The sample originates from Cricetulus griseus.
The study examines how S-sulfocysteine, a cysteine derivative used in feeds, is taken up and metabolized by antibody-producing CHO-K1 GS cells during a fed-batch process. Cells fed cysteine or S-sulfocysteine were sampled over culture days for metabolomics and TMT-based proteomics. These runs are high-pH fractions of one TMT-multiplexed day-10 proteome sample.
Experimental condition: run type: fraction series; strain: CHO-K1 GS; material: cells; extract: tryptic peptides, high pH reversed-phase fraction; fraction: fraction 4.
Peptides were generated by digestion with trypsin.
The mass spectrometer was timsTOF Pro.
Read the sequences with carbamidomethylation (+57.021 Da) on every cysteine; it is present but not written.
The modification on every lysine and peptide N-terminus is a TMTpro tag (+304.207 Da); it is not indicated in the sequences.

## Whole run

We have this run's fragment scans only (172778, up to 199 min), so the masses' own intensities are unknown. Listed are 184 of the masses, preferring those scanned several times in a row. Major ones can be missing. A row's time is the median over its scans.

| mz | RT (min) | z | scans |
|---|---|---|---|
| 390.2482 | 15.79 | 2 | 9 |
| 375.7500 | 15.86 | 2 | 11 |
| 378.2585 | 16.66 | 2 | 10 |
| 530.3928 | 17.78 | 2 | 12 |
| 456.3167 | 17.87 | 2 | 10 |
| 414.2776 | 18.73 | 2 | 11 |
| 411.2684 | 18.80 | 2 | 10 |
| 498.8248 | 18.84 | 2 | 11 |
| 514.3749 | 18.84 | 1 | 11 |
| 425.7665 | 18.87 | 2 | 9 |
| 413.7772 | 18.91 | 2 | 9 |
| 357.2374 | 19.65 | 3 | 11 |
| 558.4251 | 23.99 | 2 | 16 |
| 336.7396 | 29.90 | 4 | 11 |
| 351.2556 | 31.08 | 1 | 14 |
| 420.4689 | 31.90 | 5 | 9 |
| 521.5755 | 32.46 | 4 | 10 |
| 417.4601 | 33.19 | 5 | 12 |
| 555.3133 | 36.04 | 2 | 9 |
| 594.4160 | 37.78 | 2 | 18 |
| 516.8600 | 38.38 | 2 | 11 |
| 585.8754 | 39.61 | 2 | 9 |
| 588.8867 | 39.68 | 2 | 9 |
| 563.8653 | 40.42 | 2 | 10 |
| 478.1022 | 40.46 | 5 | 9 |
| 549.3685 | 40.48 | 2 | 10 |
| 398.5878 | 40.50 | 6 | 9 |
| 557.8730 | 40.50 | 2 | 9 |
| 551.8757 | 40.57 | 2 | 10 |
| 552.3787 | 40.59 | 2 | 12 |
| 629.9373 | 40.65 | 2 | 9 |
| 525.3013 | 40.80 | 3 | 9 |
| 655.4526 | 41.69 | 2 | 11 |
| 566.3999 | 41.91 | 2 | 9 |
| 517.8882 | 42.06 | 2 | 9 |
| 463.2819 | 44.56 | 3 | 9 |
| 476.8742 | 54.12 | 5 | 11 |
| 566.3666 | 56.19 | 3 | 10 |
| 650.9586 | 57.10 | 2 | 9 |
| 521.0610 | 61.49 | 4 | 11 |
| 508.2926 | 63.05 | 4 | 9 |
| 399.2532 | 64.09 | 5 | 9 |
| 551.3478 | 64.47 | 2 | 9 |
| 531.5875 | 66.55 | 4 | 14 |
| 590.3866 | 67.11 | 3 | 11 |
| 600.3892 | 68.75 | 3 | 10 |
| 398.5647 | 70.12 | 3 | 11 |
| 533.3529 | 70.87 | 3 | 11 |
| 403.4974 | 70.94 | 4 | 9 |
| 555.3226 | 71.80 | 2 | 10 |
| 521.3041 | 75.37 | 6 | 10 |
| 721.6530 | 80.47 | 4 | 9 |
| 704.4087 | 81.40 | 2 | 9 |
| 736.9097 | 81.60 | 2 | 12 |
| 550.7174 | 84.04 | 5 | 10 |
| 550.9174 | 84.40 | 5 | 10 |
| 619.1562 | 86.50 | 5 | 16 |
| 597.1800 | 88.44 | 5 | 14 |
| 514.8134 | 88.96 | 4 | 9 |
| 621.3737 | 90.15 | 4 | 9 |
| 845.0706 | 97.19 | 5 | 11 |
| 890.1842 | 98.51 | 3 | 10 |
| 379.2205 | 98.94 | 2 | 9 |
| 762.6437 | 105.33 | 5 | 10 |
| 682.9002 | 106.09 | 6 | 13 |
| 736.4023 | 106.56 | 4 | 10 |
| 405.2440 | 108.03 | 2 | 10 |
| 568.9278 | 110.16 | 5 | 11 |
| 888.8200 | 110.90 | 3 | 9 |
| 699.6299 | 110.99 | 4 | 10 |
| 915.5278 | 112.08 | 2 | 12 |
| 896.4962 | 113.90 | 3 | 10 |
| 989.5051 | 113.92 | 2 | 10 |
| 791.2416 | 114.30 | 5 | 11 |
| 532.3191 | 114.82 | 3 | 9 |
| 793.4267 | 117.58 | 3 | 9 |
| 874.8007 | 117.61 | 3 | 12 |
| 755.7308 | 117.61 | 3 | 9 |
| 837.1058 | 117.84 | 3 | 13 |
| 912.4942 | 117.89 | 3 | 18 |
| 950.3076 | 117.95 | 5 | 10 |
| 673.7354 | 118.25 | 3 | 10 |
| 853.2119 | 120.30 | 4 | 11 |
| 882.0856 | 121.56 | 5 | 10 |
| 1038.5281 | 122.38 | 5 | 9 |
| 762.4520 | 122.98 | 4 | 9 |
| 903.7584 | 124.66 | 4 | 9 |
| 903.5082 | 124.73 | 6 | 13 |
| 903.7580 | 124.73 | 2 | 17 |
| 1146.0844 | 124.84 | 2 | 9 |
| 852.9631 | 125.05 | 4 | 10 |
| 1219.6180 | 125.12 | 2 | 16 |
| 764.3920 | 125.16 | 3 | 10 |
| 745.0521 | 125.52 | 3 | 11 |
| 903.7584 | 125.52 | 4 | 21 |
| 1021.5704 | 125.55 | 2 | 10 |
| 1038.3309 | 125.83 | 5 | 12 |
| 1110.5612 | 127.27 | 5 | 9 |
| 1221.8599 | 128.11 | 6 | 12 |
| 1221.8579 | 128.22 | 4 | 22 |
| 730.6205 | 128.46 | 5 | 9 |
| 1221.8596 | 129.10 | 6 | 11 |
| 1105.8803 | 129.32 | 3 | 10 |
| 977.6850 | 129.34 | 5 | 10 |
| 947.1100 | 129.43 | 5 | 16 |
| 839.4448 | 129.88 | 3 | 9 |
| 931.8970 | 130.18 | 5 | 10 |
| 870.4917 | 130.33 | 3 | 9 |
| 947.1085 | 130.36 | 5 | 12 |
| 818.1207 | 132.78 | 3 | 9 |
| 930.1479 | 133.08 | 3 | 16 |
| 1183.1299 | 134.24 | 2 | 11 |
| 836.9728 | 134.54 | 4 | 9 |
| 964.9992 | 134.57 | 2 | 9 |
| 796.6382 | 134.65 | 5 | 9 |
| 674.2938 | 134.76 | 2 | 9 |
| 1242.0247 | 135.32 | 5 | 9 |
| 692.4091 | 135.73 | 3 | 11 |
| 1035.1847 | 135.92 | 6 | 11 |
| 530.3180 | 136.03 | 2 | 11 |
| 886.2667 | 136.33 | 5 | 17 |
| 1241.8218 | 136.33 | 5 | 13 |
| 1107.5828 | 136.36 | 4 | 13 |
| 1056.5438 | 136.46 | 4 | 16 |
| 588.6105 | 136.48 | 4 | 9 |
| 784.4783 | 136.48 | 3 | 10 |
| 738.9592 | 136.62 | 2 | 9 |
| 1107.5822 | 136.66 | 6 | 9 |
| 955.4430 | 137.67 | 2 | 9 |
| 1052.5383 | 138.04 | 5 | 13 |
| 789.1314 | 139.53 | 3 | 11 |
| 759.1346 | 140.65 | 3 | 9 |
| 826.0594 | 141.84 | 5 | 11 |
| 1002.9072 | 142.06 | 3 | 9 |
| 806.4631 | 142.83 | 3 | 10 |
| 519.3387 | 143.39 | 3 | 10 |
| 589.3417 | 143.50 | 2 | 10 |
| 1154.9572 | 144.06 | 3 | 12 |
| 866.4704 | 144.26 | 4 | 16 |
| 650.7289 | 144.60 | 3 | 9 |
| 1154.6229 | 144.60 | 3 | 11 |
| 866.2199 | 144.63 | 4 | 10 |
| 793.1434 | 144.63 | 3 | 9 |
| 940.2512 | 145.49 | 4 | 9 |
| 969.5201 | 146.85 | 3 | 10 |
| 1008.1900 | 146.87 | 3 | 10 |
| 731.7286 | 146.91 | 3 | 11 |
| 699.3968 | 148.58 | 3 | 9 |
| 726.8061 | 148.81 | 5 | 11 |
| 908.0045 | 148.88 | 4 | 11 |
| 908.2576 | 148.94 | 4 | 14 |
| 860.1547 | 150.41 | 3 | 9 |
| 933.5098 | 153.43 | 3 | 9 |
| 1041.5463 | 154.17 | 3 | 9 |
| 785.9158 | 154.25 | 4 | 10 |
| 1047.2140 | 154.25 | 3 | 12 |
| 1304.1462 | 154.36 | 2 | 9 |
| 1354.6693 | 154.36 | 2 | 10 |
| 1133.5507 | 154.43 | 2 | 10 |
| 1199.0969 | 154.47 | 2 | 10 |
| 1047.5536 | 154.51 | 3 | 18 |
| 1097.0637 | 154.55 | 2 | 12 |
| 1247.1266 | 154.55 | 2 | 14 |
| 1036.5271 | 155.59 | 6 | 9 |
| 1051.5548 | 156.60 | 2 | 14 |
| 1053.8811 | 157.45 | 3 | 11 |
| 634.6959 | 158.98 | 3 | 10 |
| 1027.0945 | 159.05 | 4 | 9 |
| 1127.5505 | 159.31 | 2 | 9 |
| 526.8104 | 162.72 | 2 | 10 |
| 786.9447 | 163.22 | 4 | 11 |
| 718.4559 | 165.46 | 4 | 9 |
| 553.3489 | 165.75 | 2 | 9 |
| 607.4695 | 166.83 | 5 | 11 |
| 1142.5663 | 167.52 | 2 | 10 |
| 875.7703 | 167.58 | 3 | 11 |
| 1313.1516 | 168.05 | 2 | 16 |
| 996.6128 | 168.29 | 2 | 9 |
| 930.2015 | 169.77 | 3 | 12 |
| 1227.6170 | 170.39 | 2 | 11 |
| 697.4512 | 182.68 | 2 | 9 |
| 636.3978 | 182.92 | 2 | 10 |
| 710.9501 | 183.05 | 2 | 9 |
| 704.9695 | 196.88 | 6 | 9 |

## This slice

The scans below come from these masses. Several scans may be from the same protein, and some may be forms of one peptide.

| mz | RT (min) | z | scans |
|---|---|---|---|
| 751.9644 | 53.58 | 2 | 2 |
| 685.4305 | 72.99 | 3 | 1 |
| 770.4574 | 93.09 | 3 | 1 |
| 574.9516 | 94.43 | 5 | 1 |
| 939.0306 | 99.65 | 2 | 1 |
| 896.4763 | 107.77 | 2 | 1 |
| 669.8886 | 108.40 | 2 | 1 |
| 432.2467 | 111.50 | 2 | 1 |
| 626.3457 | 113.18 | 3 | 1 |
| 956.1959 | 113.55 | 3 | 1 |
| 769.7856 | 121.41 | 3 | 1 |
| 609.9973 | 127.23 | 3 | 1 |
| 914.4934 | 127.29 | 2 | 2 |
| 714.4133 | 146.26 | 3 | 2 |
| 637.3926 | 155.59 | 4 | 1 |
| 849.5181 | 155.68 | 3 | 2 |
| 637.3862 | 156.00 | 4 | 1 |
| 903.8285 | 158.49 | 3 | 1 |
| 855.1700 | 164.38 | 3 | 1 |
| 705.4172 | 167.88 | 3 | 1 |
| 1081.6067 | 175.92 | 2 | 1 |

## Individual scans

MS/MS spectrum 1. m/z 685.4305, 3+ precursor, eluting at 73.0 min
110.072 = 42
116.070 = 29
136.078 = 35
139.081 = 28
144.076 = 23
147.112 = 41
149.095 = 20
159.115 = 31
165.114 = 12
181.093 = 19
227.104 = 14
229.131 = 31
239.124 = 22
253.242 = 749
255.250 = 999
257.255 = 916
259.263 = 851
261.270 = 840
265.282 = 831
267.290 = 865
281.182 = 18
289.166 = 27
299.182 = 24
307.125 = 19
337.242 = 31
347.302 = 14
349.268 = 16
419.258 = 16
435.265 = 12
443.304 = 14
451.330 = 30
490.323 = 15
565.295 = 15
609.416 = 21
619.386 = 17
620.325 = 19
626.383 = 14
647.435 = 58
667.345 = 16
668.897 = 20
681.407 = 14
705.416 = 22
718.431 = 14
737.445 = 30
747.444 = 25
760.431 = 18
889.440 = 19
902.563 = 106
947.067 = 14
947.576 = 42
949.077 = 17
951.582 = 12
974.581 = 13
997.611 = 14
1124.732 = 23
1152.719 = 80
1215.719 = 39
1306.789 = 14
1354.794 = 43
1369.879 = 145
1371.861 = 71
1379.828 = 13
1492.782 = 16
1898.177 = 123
Putative peptide: NVTTKPSAPVK
Conf.: 0.90
Could also be: none close
From: E3 ubiquitin-protein ligase RBBP6 (Rbbp6, A0A9J7FVJ3)
Peak assignments: 419.26 (b(1)), 490.32 (a(2)), 647.44 (y(3)), 668.90 (b(7) 2+), 902.56 (y(6)), 1152.72 (b(5))

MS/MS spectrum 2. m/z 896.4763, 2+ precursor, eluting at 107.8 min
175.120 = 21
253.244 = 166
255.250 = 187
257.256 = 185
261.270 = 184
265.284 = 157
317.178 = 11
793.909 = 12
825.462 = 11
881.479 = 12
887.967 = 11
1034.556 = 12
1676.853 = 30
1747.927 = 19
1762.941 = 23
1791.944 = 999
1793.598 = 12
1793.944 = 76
Putative peptide: GLGNTWTPVCNIR
Conf.: 0.60
Could also be: none close
From: WD repeat and HMG-box DNA-binding protein 1 (Wdhd1, A0A9J7J6Y6), if the peptide is right
Peak assignments: 175.12 (y(1)), 887.97 (precursor-NH3 2+), 1034.56 (b(7)), 1791.94 (precursor)

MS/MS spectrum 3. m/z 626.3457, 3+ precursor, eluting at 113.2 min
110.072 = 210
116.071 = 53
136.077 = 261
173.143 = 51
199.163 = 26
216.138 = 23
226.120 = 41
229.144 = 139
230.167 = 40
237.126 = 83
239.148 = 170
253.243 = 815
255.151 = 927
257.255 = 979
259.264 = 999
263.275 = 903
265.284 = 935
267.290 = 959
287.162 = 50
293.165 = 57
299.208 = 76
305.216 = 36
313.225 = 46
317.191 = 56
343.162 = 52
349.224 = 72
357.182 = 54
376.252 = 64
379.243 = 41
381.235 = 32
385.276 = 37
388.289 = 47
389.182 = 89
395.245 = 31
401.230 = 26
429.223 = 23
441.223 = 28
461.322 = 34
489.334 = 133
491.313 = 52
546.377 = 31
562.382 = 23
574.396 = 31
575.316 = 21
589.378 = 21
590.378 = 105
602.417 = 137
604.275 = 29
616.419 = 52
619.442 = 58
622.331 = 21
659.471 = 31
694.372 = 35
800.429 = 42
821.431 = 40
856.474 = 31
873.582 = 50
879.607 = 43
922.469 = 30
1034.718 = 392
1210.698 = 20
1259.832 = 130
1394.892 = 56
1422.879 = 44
Putative peptide: SVVHEVTQAFAAASR
Conf.: 0.90
Could also be: none close
From: Required for excision 1-B domain containing (Rex1bd, G3H492)
Peak assignments: 110.07 (Imm-H), 491.31 (b(2)), 562.38 (a(3)), 590.38 (b(3)), 622.33 (y(6)), 821.43 (y(8)), 856.47 (b(5)), 922.47 (y(9))

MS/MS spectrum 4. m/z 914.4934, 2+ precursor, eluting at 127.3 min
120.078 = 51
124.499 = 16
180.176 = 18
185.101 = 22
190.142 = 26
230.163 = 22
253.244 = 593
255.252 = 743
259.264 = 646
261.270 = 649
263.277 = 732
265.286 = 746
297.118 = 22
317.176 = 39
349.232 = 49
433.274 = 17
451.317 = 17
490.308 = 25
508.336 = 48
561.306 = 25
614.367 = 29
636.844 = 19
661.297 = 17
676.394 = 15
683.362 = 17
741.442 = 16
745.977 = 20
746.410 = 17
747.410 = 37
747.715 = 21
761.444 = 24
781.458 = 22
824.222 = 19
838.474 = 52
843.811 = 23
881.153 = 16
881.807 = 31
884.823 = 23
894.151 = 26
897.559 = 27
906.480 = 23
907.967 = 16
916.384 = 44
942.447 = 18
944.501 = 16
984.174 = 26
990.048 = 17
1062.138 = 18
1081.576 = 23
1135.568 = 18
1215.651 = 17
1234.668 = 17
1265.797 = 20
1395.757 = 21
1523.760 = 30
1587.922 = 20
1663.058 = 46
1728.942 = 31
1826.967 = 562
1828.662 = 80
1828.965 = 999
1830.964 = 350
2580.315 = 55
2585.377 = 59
Putative peptide: AGGWAGWGSWGK
Conf.: 0.90
Could also be: none close
From: Protein Noxp20-like protein (H671_1g2465, A0A061IKC7)
Peak assignments: 433.27 (b(2)), 451.32 (y(1)), 508.34 (y(2)), 747.41 (b(5)), 781.46 (y(4)), 838.47 (y(5)), 1081.58 (y(7)), 1135.57 (y(8)-NH3)

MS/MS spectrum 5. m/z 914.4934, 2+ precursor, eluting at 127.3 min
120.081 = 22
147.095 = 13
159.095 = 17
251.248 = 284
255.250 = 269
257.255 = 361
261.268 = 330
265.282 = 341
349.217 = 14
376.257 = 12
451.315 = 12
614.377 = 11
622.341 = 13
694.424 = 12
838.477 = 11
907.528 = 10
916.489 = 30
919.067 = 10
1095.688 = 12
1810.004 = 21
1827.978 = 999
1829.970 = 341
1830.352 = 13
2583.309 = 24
Putative peptide: AGGWAGWGSWGK
Conf.: 0.90
Could also be: none close
From: Protein Noxp20-like protein (H671_1g2465, A0A061IKC7)
Peak assignments: 376.26 (b(1)), 451.32 (y(1)), 694.42 (y(3)), 838.48 (y(5)), 1827.98 (precursor)

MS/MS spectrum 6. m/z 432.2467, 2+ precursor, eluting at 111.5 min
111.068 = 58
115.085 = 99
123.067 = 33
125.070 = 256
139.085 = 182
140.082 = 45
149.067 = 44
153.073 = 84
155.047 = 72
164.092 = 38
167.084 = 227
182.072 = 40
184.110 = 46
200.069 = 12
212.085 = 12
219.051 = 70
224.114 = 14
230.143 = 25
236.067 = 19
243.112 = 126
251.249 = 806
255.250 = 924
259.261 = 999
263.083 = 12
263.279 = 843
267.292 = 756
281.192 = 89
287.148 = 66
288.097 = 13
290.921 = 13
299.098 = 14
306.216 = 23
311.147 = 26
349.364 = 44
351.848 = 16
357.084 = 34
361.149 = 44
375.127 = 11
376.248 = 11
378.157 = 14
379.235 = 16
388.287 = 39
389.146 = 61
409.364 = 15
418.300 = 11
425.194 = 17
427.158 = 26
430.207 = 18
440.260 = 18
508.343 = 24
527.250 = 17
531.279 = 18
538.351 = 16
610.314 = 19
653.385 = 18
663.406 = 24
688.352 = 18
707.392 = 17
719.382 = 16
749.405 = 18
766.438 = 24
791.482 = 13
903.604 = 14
Putative peptide: no peptide assigned

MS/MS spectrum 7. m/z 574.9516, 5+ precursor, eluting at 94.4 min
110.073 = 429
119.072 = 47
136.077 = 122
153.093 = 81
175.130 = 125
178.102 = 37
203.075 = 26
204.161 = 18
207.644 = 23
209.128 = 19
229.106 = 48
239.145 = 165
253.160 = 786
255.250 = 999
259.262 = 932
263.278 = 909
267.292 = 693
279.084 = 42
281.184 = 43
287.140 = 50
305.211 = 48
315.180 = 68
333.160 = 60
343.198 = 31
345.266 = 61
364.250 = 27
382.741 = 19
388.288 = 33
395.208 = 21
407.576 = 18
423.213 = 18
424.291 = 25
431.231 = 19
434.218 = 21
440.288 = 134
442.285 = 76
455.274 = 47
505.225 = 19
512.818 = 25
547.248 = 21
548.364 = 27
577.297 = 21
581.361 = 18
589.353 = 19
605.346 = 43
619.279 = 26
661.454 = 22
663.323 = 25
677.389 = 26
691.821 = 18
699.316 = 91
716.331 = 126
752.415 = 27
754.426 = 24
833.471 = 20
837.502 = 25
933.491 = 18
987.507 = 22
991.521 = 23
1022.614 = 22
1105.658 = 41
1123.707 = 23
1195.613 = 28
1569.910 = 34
Putative peptide: unknown

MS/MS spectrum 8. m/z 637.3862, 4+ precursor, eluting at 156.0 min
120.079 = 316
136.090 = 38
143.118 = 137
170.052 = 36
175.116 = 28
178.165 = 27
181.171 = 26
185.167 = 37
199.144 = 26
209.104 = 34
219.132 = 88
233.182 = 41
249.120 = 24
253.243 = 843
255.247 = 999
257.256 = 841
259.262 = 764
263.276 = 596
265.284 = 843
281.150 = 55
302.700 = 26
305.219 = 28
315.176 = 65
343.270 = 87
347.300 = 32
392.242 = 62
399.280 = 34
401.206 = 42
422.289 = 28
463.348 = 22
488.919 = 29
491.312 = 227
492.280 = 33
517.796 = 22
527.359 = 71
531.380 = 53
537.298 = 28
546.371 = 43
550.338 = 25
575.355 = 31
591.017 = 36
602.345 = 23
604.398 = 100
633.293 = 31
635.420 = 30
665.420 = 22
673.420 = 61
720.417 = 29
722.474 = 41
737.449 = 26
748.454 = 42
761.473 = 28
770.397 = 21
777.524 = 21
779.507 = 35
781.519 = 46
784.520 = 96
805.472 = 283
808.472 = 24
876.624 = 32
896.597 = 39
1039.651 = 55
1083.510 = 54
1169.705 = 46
Putative peptide: SVLSGGLDALEFIGKK
Conf.: 0.45
Could also be: SVISGGLDALEFIGKK (prob. 0.45)
From: Protein Noxp20-like protein (H671_1g2465, A0A061IKC7)
Peak assignments for the first candidate: 120.08 (Imm-F), 392.24 (b(1)), 491.31 (b(2)), 527.36 (y(4) 2+), 604.40 (b(3)), 665.42 (y(6) 2+), 673.42 (b(4)-H2O), 748.45 (b(5)), 805.47 (b(6))

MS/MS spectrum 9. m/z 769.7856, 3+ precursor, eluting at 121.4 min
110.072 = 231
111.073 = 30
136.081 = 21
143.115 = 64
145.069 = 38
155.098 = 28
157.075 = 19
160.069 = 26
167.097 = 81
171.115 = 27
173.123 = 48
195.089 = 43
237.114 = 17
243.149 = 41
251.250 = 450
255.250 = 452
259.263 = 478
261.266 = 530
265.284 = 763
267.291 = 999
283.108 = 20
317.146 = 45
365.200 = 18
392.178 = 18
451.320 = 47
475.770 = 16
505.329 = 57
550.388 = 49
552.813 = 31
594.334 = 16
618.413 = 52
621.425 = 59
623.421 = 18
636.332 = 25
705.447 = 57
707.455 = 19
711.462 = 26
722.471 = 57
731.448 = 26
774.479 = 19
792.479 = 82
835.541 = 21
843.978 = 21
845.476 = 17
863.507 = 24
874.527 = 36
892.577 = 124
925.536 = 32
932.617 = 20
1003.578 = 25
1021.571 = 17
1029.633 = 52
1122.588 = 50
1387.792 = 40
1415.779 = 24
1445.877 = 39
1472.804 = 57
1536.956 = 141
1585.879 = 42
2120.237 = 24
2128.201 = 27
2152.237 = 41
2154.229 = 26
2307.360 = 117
Putative peptide: SLLSSASATVGHGLTAVK
Conf.: 0.99
Could also be: none close
From: Protein Noxp20-like protein (H671_1g2465, A0A061IKC7)
Peak assignments: 110.07 (Imm-H), 451.32 (y(1)), 505.33 (b(2)), 550.39 (y(2)), 618.41 (b(3)), 621.43 (y(3)), 705.45 (b(4)), 722.47 (y(4)), 792.48 (b(5)), 843.98 (b(15) 2+), 845.48 (y(15) 2+), 863.51 (b(6)), 892.58 (y(6)), 1003.58 (b(8)-H2O), 1021.57 (b(8)), 1029.63 (y(7)), 1387.79 (a(12)), 1415.78 (b(12)), 1472.80 (b(13)), 1585.88 (b(14)), 2307.36 (precursor)

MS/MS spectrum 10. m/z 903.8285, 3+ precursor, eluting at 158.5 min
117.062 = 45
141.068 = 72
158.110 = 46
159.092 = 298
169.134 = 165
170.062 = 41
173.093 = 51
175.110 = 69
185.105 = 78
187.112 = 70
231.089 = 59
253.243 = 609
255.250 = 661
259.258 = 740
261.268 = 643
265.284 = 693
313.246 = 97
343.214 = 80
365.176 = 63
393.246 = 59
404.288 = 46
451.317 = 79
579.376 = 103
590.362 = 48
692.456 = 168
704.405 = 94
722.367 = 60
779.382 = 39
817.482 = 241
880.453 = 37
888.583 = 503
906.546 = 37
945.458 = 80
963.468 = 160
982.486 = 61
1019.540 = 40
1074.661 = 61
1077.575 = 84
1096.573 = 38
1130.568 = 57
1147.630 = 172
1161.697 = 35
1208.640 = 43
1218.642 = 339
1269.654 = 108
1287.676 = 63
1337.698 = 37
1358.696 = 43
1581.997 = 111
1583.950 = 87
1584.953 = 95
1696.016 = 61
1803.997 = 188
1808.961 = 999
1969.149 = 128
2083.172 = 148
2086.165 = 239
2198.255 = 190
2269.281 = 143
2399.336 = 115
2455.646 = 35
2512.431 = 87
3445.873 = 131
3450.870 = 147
Putative peptide: VWNISDQACAVSWPVLQK
Conf.: 0.99
Could also be: none close
From: WD repeat and HMG-box DNA-binding protein 1 (Wdhd1, A0A9J7J6Y6)
Peak assignments: 159.09 (Imm-W), 404.29 (b(1)), 451.32 (y(1)), 579.38 (y(2)), 590.36 (b(2)), 692.46 (y(3)), 704.41 (b(3)), 817.48 (b(4)), 888.58 (y(5)), 1019.54 (b(6)), 1074.66 (y(6)), 1130.57 (b(7)-NH3), 1161.70 (y(7)), 1218.64 (b(8))

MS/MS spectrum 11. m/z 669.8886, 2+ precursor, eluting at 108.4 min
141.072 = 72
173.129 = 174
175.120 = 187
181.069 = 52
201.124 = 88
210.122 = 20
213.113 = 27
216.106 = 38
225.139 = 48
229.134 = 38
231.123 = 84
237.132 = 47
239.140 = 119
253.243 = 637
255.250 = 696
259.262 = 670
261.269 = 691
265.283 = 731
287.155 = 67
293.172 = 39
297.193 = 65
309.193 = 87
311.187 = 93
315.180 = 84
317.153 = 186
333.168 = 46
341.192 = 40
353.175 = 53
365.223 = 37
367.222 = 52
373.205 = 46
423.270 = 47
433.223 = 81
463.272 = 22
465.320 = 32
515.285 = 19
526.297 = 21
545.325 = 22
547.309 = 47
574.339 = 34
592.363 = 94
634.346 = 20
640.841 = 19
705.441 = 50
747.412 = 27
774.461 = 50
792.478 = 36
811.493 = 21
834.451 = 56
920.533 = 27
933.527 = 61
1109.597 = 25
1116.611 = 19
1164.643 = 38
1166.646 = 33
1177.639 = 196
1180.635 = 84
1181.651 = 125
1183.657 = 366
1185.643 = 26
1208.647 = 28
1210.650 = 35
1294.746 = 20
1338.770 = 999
Putative peptide: TVSLSQMLR
Conf.: 0.90
Could also be: none close
From: Protein Noxp20-like protein (H671_1g2465, A0A061IKC7)
Peak assignments: 175.12 (y(1)), 547.31 (y(4)), 592.36 (b(3)), 634.35 (y(5)), 705.44 (b(4)), 747.41 (y(6)), 774.46 (b(5)-H2O), 792.48 (b(5)), 834.45 (y(7)), 920.53 (b(6)), 933.53 (y(8)), 1164.64 (b(8)), 1338.77 (precursor)

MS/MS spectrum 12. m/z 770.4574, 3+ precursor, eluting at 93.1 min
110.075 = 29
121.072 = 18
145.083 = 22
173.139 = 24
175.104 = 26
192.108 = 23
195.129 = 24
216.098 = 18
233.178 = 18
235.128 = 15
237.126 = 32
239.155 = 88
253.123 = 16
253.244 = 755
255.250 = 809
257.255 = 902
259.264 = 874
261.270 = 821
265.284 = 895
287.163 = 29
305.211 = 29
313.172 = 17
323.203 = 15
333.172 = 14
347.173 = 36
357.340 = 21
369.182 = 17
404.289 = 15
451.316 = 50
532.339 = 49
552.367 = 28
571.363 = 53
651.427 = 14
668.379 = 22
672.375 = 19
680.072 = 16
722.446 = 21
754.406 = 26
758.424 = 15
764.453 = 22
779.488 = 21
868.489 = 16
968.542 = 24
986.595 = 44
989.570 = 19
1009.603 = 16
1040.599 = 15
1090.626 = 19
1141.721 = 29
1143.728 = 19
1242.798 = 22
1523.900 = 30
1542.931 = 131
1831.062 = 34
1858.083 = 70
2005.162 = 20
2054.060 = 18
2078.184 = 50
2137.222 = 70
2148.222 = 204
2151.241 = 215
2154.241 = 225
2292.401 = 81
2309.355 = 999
Putative peptide: FTNSLTTVGSNKK
Conf.: 0.90
Could also be: none close
From: Protein Noxp20-like protein (H671_1g2465, A0A061IKC7)
Peak assignments: 451.32 (y(1)), 571.36 (y(5) 2+), 754.41 (b(4)), 764.45 (precursor-H2O 3+), 968.54 (b(6)), 1141.72 (y(5)), 1858.08 (y(12)), 2309.36 (precursor)

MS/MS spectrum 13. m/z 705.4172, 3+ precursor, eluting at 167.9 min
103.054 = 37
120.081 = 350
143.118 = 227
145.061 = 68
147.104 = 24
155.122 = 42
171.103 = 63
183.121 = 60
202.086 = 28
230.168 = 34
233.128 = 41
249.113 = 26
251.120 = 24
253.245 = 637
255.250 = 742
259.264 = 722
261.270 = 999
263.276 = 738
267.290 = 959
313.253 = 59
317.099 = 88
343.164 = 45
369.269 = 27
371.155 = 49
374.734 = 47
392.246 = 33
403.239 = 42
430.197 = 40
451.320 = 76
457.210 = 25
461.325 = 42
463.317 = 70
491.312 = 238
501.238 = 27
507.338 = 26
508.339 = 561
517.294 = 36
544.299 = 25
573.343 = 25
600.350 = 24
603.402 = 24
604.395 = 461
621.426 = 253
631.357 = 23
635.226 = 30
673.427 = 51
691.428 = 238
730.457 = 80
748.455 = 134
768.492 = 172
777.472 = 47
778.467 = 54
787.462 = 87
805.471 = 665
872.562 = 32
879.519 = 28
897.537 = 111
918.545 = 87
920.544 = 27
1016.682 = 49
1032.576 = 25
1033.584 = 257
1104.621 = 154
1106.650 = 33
Putative peptide: SVLSGGLDALEFIGK
Conf.: 0.50
Could also be: SVISGGLDALEFIGK (prob. 0.50)
From: Protein Noxp20-like protein (H671_1g2465, A0A061IKC7)
Peak assignments for the first candidate: 120.08 (Imm-F), 392.25 (b(1)), 451.32 (y(1)), 463.32 (a(2)), 491.31 (b(2)), 508.34 (y(2)), 604.40 (b(3)), 621.43 (y(3)), 673.43 (b(4)-H2O), 691.43 (b(4)), 748.46 (b(5)), 768.49 (y(4)), 777.47 (a(6)), 787.46 (b(6)-H2O), 805.47 (b(6)), 879.52 (y(5)-H2O), 897.54 (y(5)), 918.55 (b(7)), 1033.58 (b(8)), 1104.62 (b(9))

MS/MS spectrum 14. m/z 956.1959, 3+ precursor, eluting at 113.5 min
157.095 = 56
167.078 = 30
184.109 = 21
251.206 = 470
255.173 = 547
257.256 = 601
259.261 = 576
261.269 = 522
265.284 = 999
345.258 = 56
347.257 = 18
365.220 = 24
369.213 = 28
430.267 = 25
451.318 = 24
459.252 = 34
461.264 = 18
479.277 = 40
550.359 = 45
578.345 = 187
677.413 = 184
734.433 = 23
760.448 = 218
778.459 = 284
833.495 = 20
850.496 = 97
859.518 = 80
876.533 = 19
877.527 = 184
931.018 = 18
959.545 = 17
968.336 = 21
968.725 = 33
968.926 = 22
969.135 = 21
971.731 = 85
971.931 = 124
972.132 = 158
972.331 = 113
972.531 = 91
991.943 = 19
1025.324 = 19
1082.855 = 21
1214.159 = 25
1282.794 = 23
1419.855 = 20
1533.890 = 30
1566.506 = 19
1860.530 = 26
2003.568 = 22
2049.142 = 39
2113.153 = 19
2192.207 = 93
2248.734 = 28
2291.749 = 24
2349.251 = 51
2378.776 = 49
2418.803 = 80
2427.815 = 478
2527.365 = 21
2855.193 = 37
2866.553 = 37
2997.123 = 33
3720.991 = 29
Putative peptide: no reliable match

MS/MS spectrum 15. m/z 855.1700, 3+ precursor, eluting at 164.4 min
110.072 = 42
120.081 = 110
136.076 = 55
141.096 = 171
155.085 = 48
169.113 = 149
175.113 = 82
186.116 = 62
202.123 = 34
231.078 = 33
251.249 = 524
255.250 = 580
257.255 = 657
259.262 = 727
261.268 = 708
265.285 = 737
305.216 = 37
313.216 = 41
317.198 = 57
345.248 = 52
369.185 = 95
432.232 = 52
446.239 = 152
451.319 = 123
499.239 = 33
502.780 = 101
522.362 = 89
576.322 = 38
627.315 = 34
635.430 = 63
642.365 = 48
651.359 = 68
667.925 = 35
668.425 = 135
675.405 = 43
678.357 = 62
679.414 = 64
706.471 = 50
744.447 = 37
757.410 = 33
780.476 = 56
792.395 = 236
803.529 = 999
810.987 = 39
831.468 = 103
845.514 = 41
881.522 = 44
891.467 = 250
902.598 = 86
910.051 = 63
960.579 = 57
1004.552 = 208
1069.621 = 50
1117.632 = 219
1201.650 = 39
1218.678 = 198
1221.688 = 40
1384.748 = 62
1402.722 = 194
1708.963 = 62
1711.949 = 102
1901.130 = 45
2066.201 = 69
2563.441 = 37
Putative peptide: NCVNVLITTTQLVPALAK
Conf.: 0.99
Could also be: none close
From: Eyes absent homolog (Eya3, A0A9J7JC04)
Peak assignments: 305.22 (whole tag), 451.32 (y(1)), 522.36 (y(2)), 635.43 (y(3)), 678.36 (b(3)), 706.47 (y(4)), 780.48 (y(12) 2+), 792.40 (b(4)), 803.53 (y(5)), 891.47 (b(5)), 902.60 (y(6)), 1004.55 (b(6)), 1117.63 (b(7)), 1201.65 (b(8)-NH3), 1218.68 (b(8))

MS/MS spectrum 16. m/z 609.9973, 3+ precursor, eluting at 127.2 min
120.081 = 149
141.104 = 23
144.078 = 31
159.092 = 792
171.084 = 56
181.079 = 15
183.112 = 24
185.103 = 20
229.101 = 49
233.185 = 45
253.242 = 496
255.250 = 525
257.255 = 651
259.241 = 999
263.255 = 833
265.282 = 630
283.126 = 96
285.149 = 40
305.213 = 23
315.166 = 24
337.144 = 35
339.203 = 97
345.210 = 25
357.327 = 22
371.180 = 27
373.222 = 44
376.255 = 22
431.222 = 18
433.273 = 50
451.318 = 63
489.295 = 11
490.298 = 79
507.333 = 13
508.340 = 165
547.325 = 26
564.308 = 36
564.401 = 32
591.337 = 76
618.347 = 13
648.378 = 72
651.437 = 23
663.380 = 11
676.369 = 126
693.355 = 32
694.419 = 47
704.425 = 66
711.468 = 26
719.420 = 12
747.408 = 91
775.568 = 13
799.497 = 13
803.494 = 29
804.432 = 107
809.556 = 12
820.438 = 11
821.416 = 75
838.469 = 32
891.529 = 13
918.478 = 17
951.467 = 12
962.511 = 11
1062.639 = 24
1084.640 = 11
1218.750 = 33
The same neutral mass as scan 4, at another charge and at about the same time. Recurring here: scan 4's b(2), b(5), y(1), y(2) and y(5).
Putative peptide: AGGWAGWGSWGK
Conf.: 0.99
Could also be: none close
From: Protein Noxp20-like protein (H671_1g2465, A0A061IKC7)
Peak assignments: 159.09 (Imm-W), 305.21 (whole tag), 339.20 (y(3)-NH3 2+), 376.26 (b(1)), 433.27 (b(2)), 451.32 (y(1)), 490.30 (b(3)), 508.34 (y(2)), 648.38 (a(4)), 676.37 (b(4)), 694.42 (y(3)), 747.41 (b(5)), 804.43 (b(6)), 838.47 (y(5))

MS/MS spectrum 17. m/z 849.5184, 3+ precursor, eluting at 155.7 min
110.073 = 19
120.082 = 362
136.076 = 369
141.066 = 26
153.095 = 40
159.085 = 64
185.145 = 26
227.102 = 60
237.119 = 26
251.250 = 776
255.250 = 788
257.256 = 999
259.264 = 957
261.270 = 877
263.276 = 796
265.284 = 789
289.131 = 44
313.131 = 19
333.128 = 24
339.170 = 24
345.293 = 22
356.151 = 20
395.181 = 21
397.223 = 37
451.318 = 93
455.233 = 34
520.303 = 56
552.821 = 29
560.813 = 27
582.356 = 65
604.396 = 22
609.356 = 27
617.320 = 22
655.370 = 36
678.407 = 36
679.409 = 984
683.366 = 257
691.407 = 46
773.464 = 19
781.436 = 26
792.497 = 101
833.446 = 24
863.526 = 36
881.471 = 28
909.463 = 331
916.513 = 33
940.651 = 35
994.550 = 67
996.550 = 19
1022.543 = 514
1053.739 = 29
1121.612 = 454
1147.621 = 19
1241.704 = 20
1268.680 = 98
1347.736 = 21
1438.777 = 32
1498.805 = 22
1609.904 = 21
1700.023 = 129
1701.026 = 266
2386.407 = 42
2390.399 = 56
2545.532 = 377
Putative peptide: SVLSGGLDALEFIGKK
Conf.: 0.45
Could also be: SVISGGLDALEFIGKK (prob. 0.45)
From: Protein Noxp20-like protein (H671_1g2465, A0A061IKC7)
Peak assignments for the first candidate: 120.08 (Imm-F), 451.32 (y(1)), 604.40 (b(3)), 940.65 (y(3)), 1053.74 (y(4))

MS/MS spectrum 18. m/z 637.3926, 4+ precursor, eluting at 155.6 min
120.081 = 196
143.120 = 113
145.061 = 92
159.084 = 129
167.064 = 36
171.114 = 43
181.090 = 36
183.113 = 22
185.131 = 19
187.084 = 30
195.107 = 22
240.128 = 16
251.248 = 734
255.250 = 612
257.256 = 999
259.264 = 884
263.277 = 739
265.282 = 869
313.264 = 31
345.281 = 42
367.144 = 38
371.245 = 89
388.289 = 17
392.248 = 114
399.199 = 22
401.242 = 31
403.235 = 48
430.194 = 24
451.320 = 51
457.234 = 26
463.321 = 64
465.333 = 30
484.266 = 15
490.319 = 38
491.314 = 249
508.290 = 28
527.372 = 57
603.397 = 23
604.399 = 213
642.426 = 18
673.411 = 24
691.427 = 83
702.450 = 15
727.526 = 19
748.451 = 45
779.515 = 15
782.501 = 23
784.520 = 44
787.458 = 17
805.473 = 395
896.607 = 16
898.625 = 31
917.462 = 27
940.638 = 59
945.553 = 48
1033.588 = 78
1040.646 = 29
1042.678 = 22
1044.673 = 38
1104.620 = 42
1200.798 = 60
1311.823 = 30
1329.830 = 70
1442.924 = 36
Putative peptide: SVLSGGLDALEFIGKK
Conf.: 0.50
Could also be: SVISGGLDALEFIGKK (prob. 0.50)
From: Protein Noxp20-like protein (H671_1g2465, A0A061IKC7)
Peak assignments for the first candidate: 120.08 (Imm-F), 392.25 (b(1)), 451.32 (y(1)), 463.32 (a(2)), 491.31 (b(2)), 527.37 (y(4) 2+), 604.40 (b(3)), 691.43 (b(4)), 748.45 (b(5)), 787.46 (b(6)-H2O), 805.47 (b(6)), 940.64 (y(3)), 1033.59 (b(8)), 1104.62 (b(9)), 1200.80 (y(5)), 1311.82 (y(6)-H2O), 1329.83 (y(6)), 1442.92 (y(7))

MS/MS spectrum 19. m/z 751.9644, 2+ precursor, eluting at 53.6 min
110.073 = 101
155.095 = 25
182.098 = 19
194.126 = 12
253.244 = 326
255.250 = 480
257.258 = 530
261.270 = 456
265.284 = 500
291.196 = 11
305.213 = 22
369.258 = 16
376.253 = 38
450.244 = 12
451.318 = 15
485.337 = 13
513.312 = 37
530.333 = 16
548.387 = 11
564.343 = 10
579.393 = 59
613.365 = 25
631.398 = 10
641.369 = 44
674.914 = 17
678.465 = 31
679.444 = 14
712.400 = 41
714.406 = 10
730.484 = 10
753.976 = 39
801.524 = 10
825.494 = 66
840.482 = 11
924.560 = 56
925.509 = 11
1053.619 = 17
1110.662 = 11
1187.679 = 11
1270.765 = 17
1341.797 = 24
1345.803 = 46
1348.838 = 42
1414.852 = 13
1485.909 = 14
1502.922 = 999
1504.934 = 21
Putative peptide: AHQALVQK
Conf.: 0.90
Could also be: none close
From: ATP synthase subunit b (Atp5pb, A0A8C2M2B3)
Peak assignments: 110.07 (Imm-H), 305.21 (whole tag), 376.25 (b(1)), 451.32 (y(1)), 513.31 (b(2)), 564.34 (y(7) 2+), 613.37 (a(3)), 641.37 (b(3)), 712.40 (b(4)), 825.49 (b(5)), 924.56 (b(6)), 1110.66 (y(7)-NH3), 1502.92 (precursor)

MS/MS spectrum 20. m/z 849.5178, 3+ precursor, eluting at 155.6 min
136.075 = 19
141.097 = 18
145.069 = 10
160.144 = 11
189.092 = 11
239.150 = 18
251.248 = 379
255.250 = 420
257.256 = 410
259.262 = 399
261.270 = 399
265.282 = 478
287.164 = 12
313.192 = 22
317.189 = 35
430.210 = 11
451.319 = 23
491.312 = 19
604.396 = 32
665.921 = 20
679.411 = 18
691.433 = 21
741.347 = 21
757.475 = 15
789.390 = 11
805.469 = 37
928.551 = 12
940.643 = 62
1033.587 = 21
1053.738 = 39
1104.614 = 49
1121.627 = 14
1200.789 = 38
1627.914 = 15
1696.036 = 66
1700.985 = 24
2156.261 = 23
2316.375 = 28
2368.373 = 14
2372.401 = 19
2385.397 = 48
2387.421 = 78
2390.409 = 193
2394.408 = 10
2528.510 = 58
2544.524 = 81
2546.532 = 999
Putative peptide: SVLSGGLDALEFIGKK
Conf.: 0.45
Could also be: SVISGGLDALEFIGKK (prob. 0.45)
From: Protein Noxp20-like protein (H671_1g2465, A0A061IKC7)
Peak assignments for the first candidate: 451.32 (y(1)), 491.31 (b(2)), 604.40 (b(3)), 691.43 (b(4)), 757.48 (y(8) 2+), 805.47 (b(6)), 928.55 (y(12) 2+), 940.64 (y(3)), 1033.59 (b(8)), 1053.74 (y(4)), 1104.61 (b(9)), 1200.79 (y(5)), 2546.53 (precursor)

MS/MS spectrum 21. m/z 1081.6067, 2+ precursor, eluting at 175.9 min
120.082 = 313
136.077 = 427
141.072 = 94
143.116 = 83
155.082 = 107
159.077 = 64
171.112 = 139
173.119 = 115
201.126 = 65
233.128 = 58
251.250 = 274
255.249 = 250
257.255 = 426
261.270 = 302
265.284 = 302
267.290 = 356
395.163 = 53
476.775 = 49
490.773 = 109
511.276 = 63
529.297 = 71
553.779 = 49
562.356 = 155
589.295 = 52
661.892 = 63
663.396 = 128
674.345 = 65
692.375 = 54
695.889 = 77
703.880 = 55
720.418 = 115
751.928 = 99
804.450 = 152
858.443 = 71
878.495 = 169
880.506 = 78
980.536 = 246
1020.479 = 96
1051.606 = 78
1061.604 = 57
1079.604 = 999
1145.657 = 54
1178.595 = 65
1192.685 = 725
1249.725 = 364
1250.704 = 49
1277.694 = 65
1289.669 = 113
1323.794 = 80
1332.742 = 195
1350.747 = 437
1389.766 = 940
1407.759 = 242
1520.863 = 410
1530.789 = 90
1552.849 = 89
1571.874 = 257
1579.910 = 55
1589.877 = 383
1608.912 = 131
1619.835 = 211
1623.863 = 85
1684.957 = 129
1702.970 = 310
Putative peptide: TGVTGPYVLGTGLSLYFL
Conf.: 0.99
Could also be: none close
From: ATP synthase subunit b (Atp5pb, A0A8C2M2B3)
Peak assignments: 120.08 (Imm-F), 136.08 (Imm-Y), 143.12 (int(LG-CO)), 155.08 (int(GP)), 159.08 (int(TG)), 171.11 (int(LG)), 562.36 (b(3)), 663.40 (b(4)), 720.42 (b(5)), 980.54 (b(7)), 1051.61 (a(8)), 1061.60 (b(8)-H2O), 1079.60 (b(8)), 1192.69 (b(9)), 1249.73 (b(10)), 1332.74 (b(11)-H2O), 1350.75 (b(11)), 1389.77 (b(12)-H2O), 1407.76 (b(12)), 1520.86 (b(13)), 1589.88 (b(14)-H2O), 1702.97 (b(15)-H2O)

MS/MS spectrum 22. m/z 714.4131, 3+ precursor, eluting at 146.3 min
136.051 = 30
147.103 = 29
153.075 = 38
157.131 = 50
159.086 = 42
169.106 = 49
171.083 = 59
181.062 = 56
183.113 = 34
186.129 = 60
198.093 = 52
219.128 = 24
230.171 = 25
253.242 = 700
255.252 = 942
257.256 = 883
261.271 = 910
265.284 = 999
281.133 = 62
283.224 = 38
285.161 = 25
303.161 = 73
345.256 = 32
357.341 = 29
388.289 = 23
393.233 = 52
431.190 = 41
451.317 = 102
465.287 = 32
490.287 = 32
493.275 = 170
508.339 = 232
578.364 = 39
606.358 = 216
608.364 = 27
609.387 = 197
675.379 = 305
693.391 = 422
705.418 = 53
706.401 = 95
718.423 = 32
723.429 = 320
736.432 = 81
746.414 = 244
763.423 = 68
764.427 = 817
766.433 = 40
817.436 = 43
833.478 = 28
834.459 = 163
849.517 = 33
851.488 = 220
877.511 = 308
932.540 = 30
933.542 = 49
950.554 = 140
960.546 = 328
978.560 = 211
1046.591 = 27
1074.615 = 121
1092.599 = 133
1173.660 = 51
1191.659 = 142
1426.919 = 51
Putative peptide: GMLSALTNVVQNTGK
Conf.: 0.99
Could also be: none close
From: Protein Noxp20-like protein (H671_1g2465, A0A061IKC7)
Peak assignments: 451.32 (y(1)), 493.28 (b(2)), 508.34 (y(2)), 578.36 (a(3)), 606.36 (b(3)), 609.39 (y(3)), 675.38 (b(4)-H2O), 693.39 (b(4)), 705.42 (y(4)-H2O), 706.40 (y(4)-NH3), 723.43 (y(4)), 736.43 (a(5)), 746.41 (b(5)-H2O), 764.43 (b(5)), 833.48 (y(5)-H2O), 834.46 (y(5)-NH3), 849.52 (a(6)), 851.49 (y(5)), 877.51 (b(6)), 932.54 (y(6)-H2O), 950.55 (y(6)), 960.55 (b(7)-H2O), 978.56 (b(7)), 1092.60 (b(8)), 1173.66 (b(9)-H2O), 1191.66 (b(9))

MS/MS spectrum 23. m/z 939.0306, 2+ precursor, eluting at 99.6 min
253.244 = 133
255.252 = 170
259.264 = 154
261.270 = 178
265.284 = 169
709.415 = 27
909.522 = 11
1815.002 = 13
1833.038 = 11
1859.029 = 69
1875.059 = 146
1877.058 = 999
Putative peptide: FTNSLTTVGSNK
Conf.: 0.60
Could also be: none close
From: Protein Noxp20-like protein (H671_1g2465, A0A061IKC7), if the peptide is right
Peak assignments: 709.42 (y(4)), 909.52 (y(6)), 1877.06 (precursor)

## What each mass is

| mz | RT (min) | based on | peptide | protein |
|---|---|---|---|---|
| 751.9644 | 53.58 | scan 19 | AHQALVQK | Atp5pb |
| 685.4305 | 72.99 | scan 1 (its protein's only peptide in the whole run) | NVTTKPSAPVK | Rbbp6 (rests on one peptide) |
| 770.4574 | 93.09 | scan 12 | FTNSLTTVGSNKK | Protein Noxp20-like protein (A0A061IKC7) |
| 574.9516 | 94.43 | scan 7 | unknown | - |
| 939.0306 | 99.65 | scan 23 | FTNSLTTVGSNK (uncertain) | Protein Noxp20-like protein (A0A061IKC7), if the peptide is right |
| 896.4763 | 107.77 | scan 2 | GLGNTWTPVCNIR (uncertain) | Wdhd1, if the peptide is right |
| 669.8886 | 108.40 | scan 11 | TVSLSQMLR | Protein Noxp20-like protein (A0A061IKC7) |
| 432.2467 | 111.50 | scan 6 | unknown | - |
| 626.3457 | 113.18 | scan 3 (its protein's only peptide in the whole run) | SVVHEVTQAFAAASR | Rex1bd (rests on one peptide) |
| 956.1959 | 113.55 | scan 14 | unknown | - |
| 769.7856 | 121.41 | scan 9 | SLLSSASATVGHGLTAVK | Protein Noxp20-like protein (A0A061IKC7) |
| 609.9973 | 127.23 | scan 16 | AGGWAGWGSWGK | Protein Noxp20-like protein (A0A061IKC7) |
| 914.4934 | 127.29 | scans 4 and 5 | AGGWAGWGSWGK | Protein Noxp20-like protein (A0A061IKC7) |
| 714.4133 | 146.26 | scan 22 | GMLSALTNVVQNTGK | Protein Noxp20-like protein (A0A061IKC7) |
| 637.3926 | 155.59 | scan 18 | SVLSGGLDALEFIGKK (I or L uncertain) | Protein Noxp20-like protein (A0A061IKC7) |
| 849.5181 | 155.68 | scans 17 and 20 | SVLSGGLDALEFIGKK (I or L uncertain) | Protein Noxp20-like protein (A0A061IKC7) |
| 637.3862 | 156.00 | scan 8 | SVLSGGLDALEFIGKK (I or L uncertain) | Protein Noxp20-like protein (A0A061IKC7) |
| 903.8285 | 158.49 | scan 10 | VWNISDQACAVSWPVLQK | Wdhd1 |
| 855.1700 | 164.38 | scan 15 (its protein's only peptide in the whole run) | NCVNVLITTTQLVPALAK | Eya3 (rests on one peptide) |
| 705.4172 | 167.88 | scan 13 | SVLSGGLDALEFIGK (I or L uncertain) | Protein Noxp20-like protein (A0A061IKC7) |
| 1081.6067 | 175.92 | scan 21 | TGVTGPYVLGTGLSLYFL | Atp5pb |

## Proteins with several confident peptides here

- Scans 4, 5, 8, 9, 11, 12, 13, 16, 17, 18, 20 and 22: 7 peptides of Protein Noxp20-like protein (H671_1g2465, A0A061IKC7). These scans cover residues 165-194, 249-279, 301-309 and 546-558 of its 610 residues. Scan 23 may belong here too.
- Scans 19 and 21: 2 peptides of ATP synthase subunit b (Atp5pb, A0A8C2M2B3). These scans cover residues 72-89 and 156-163 of its 257 residues.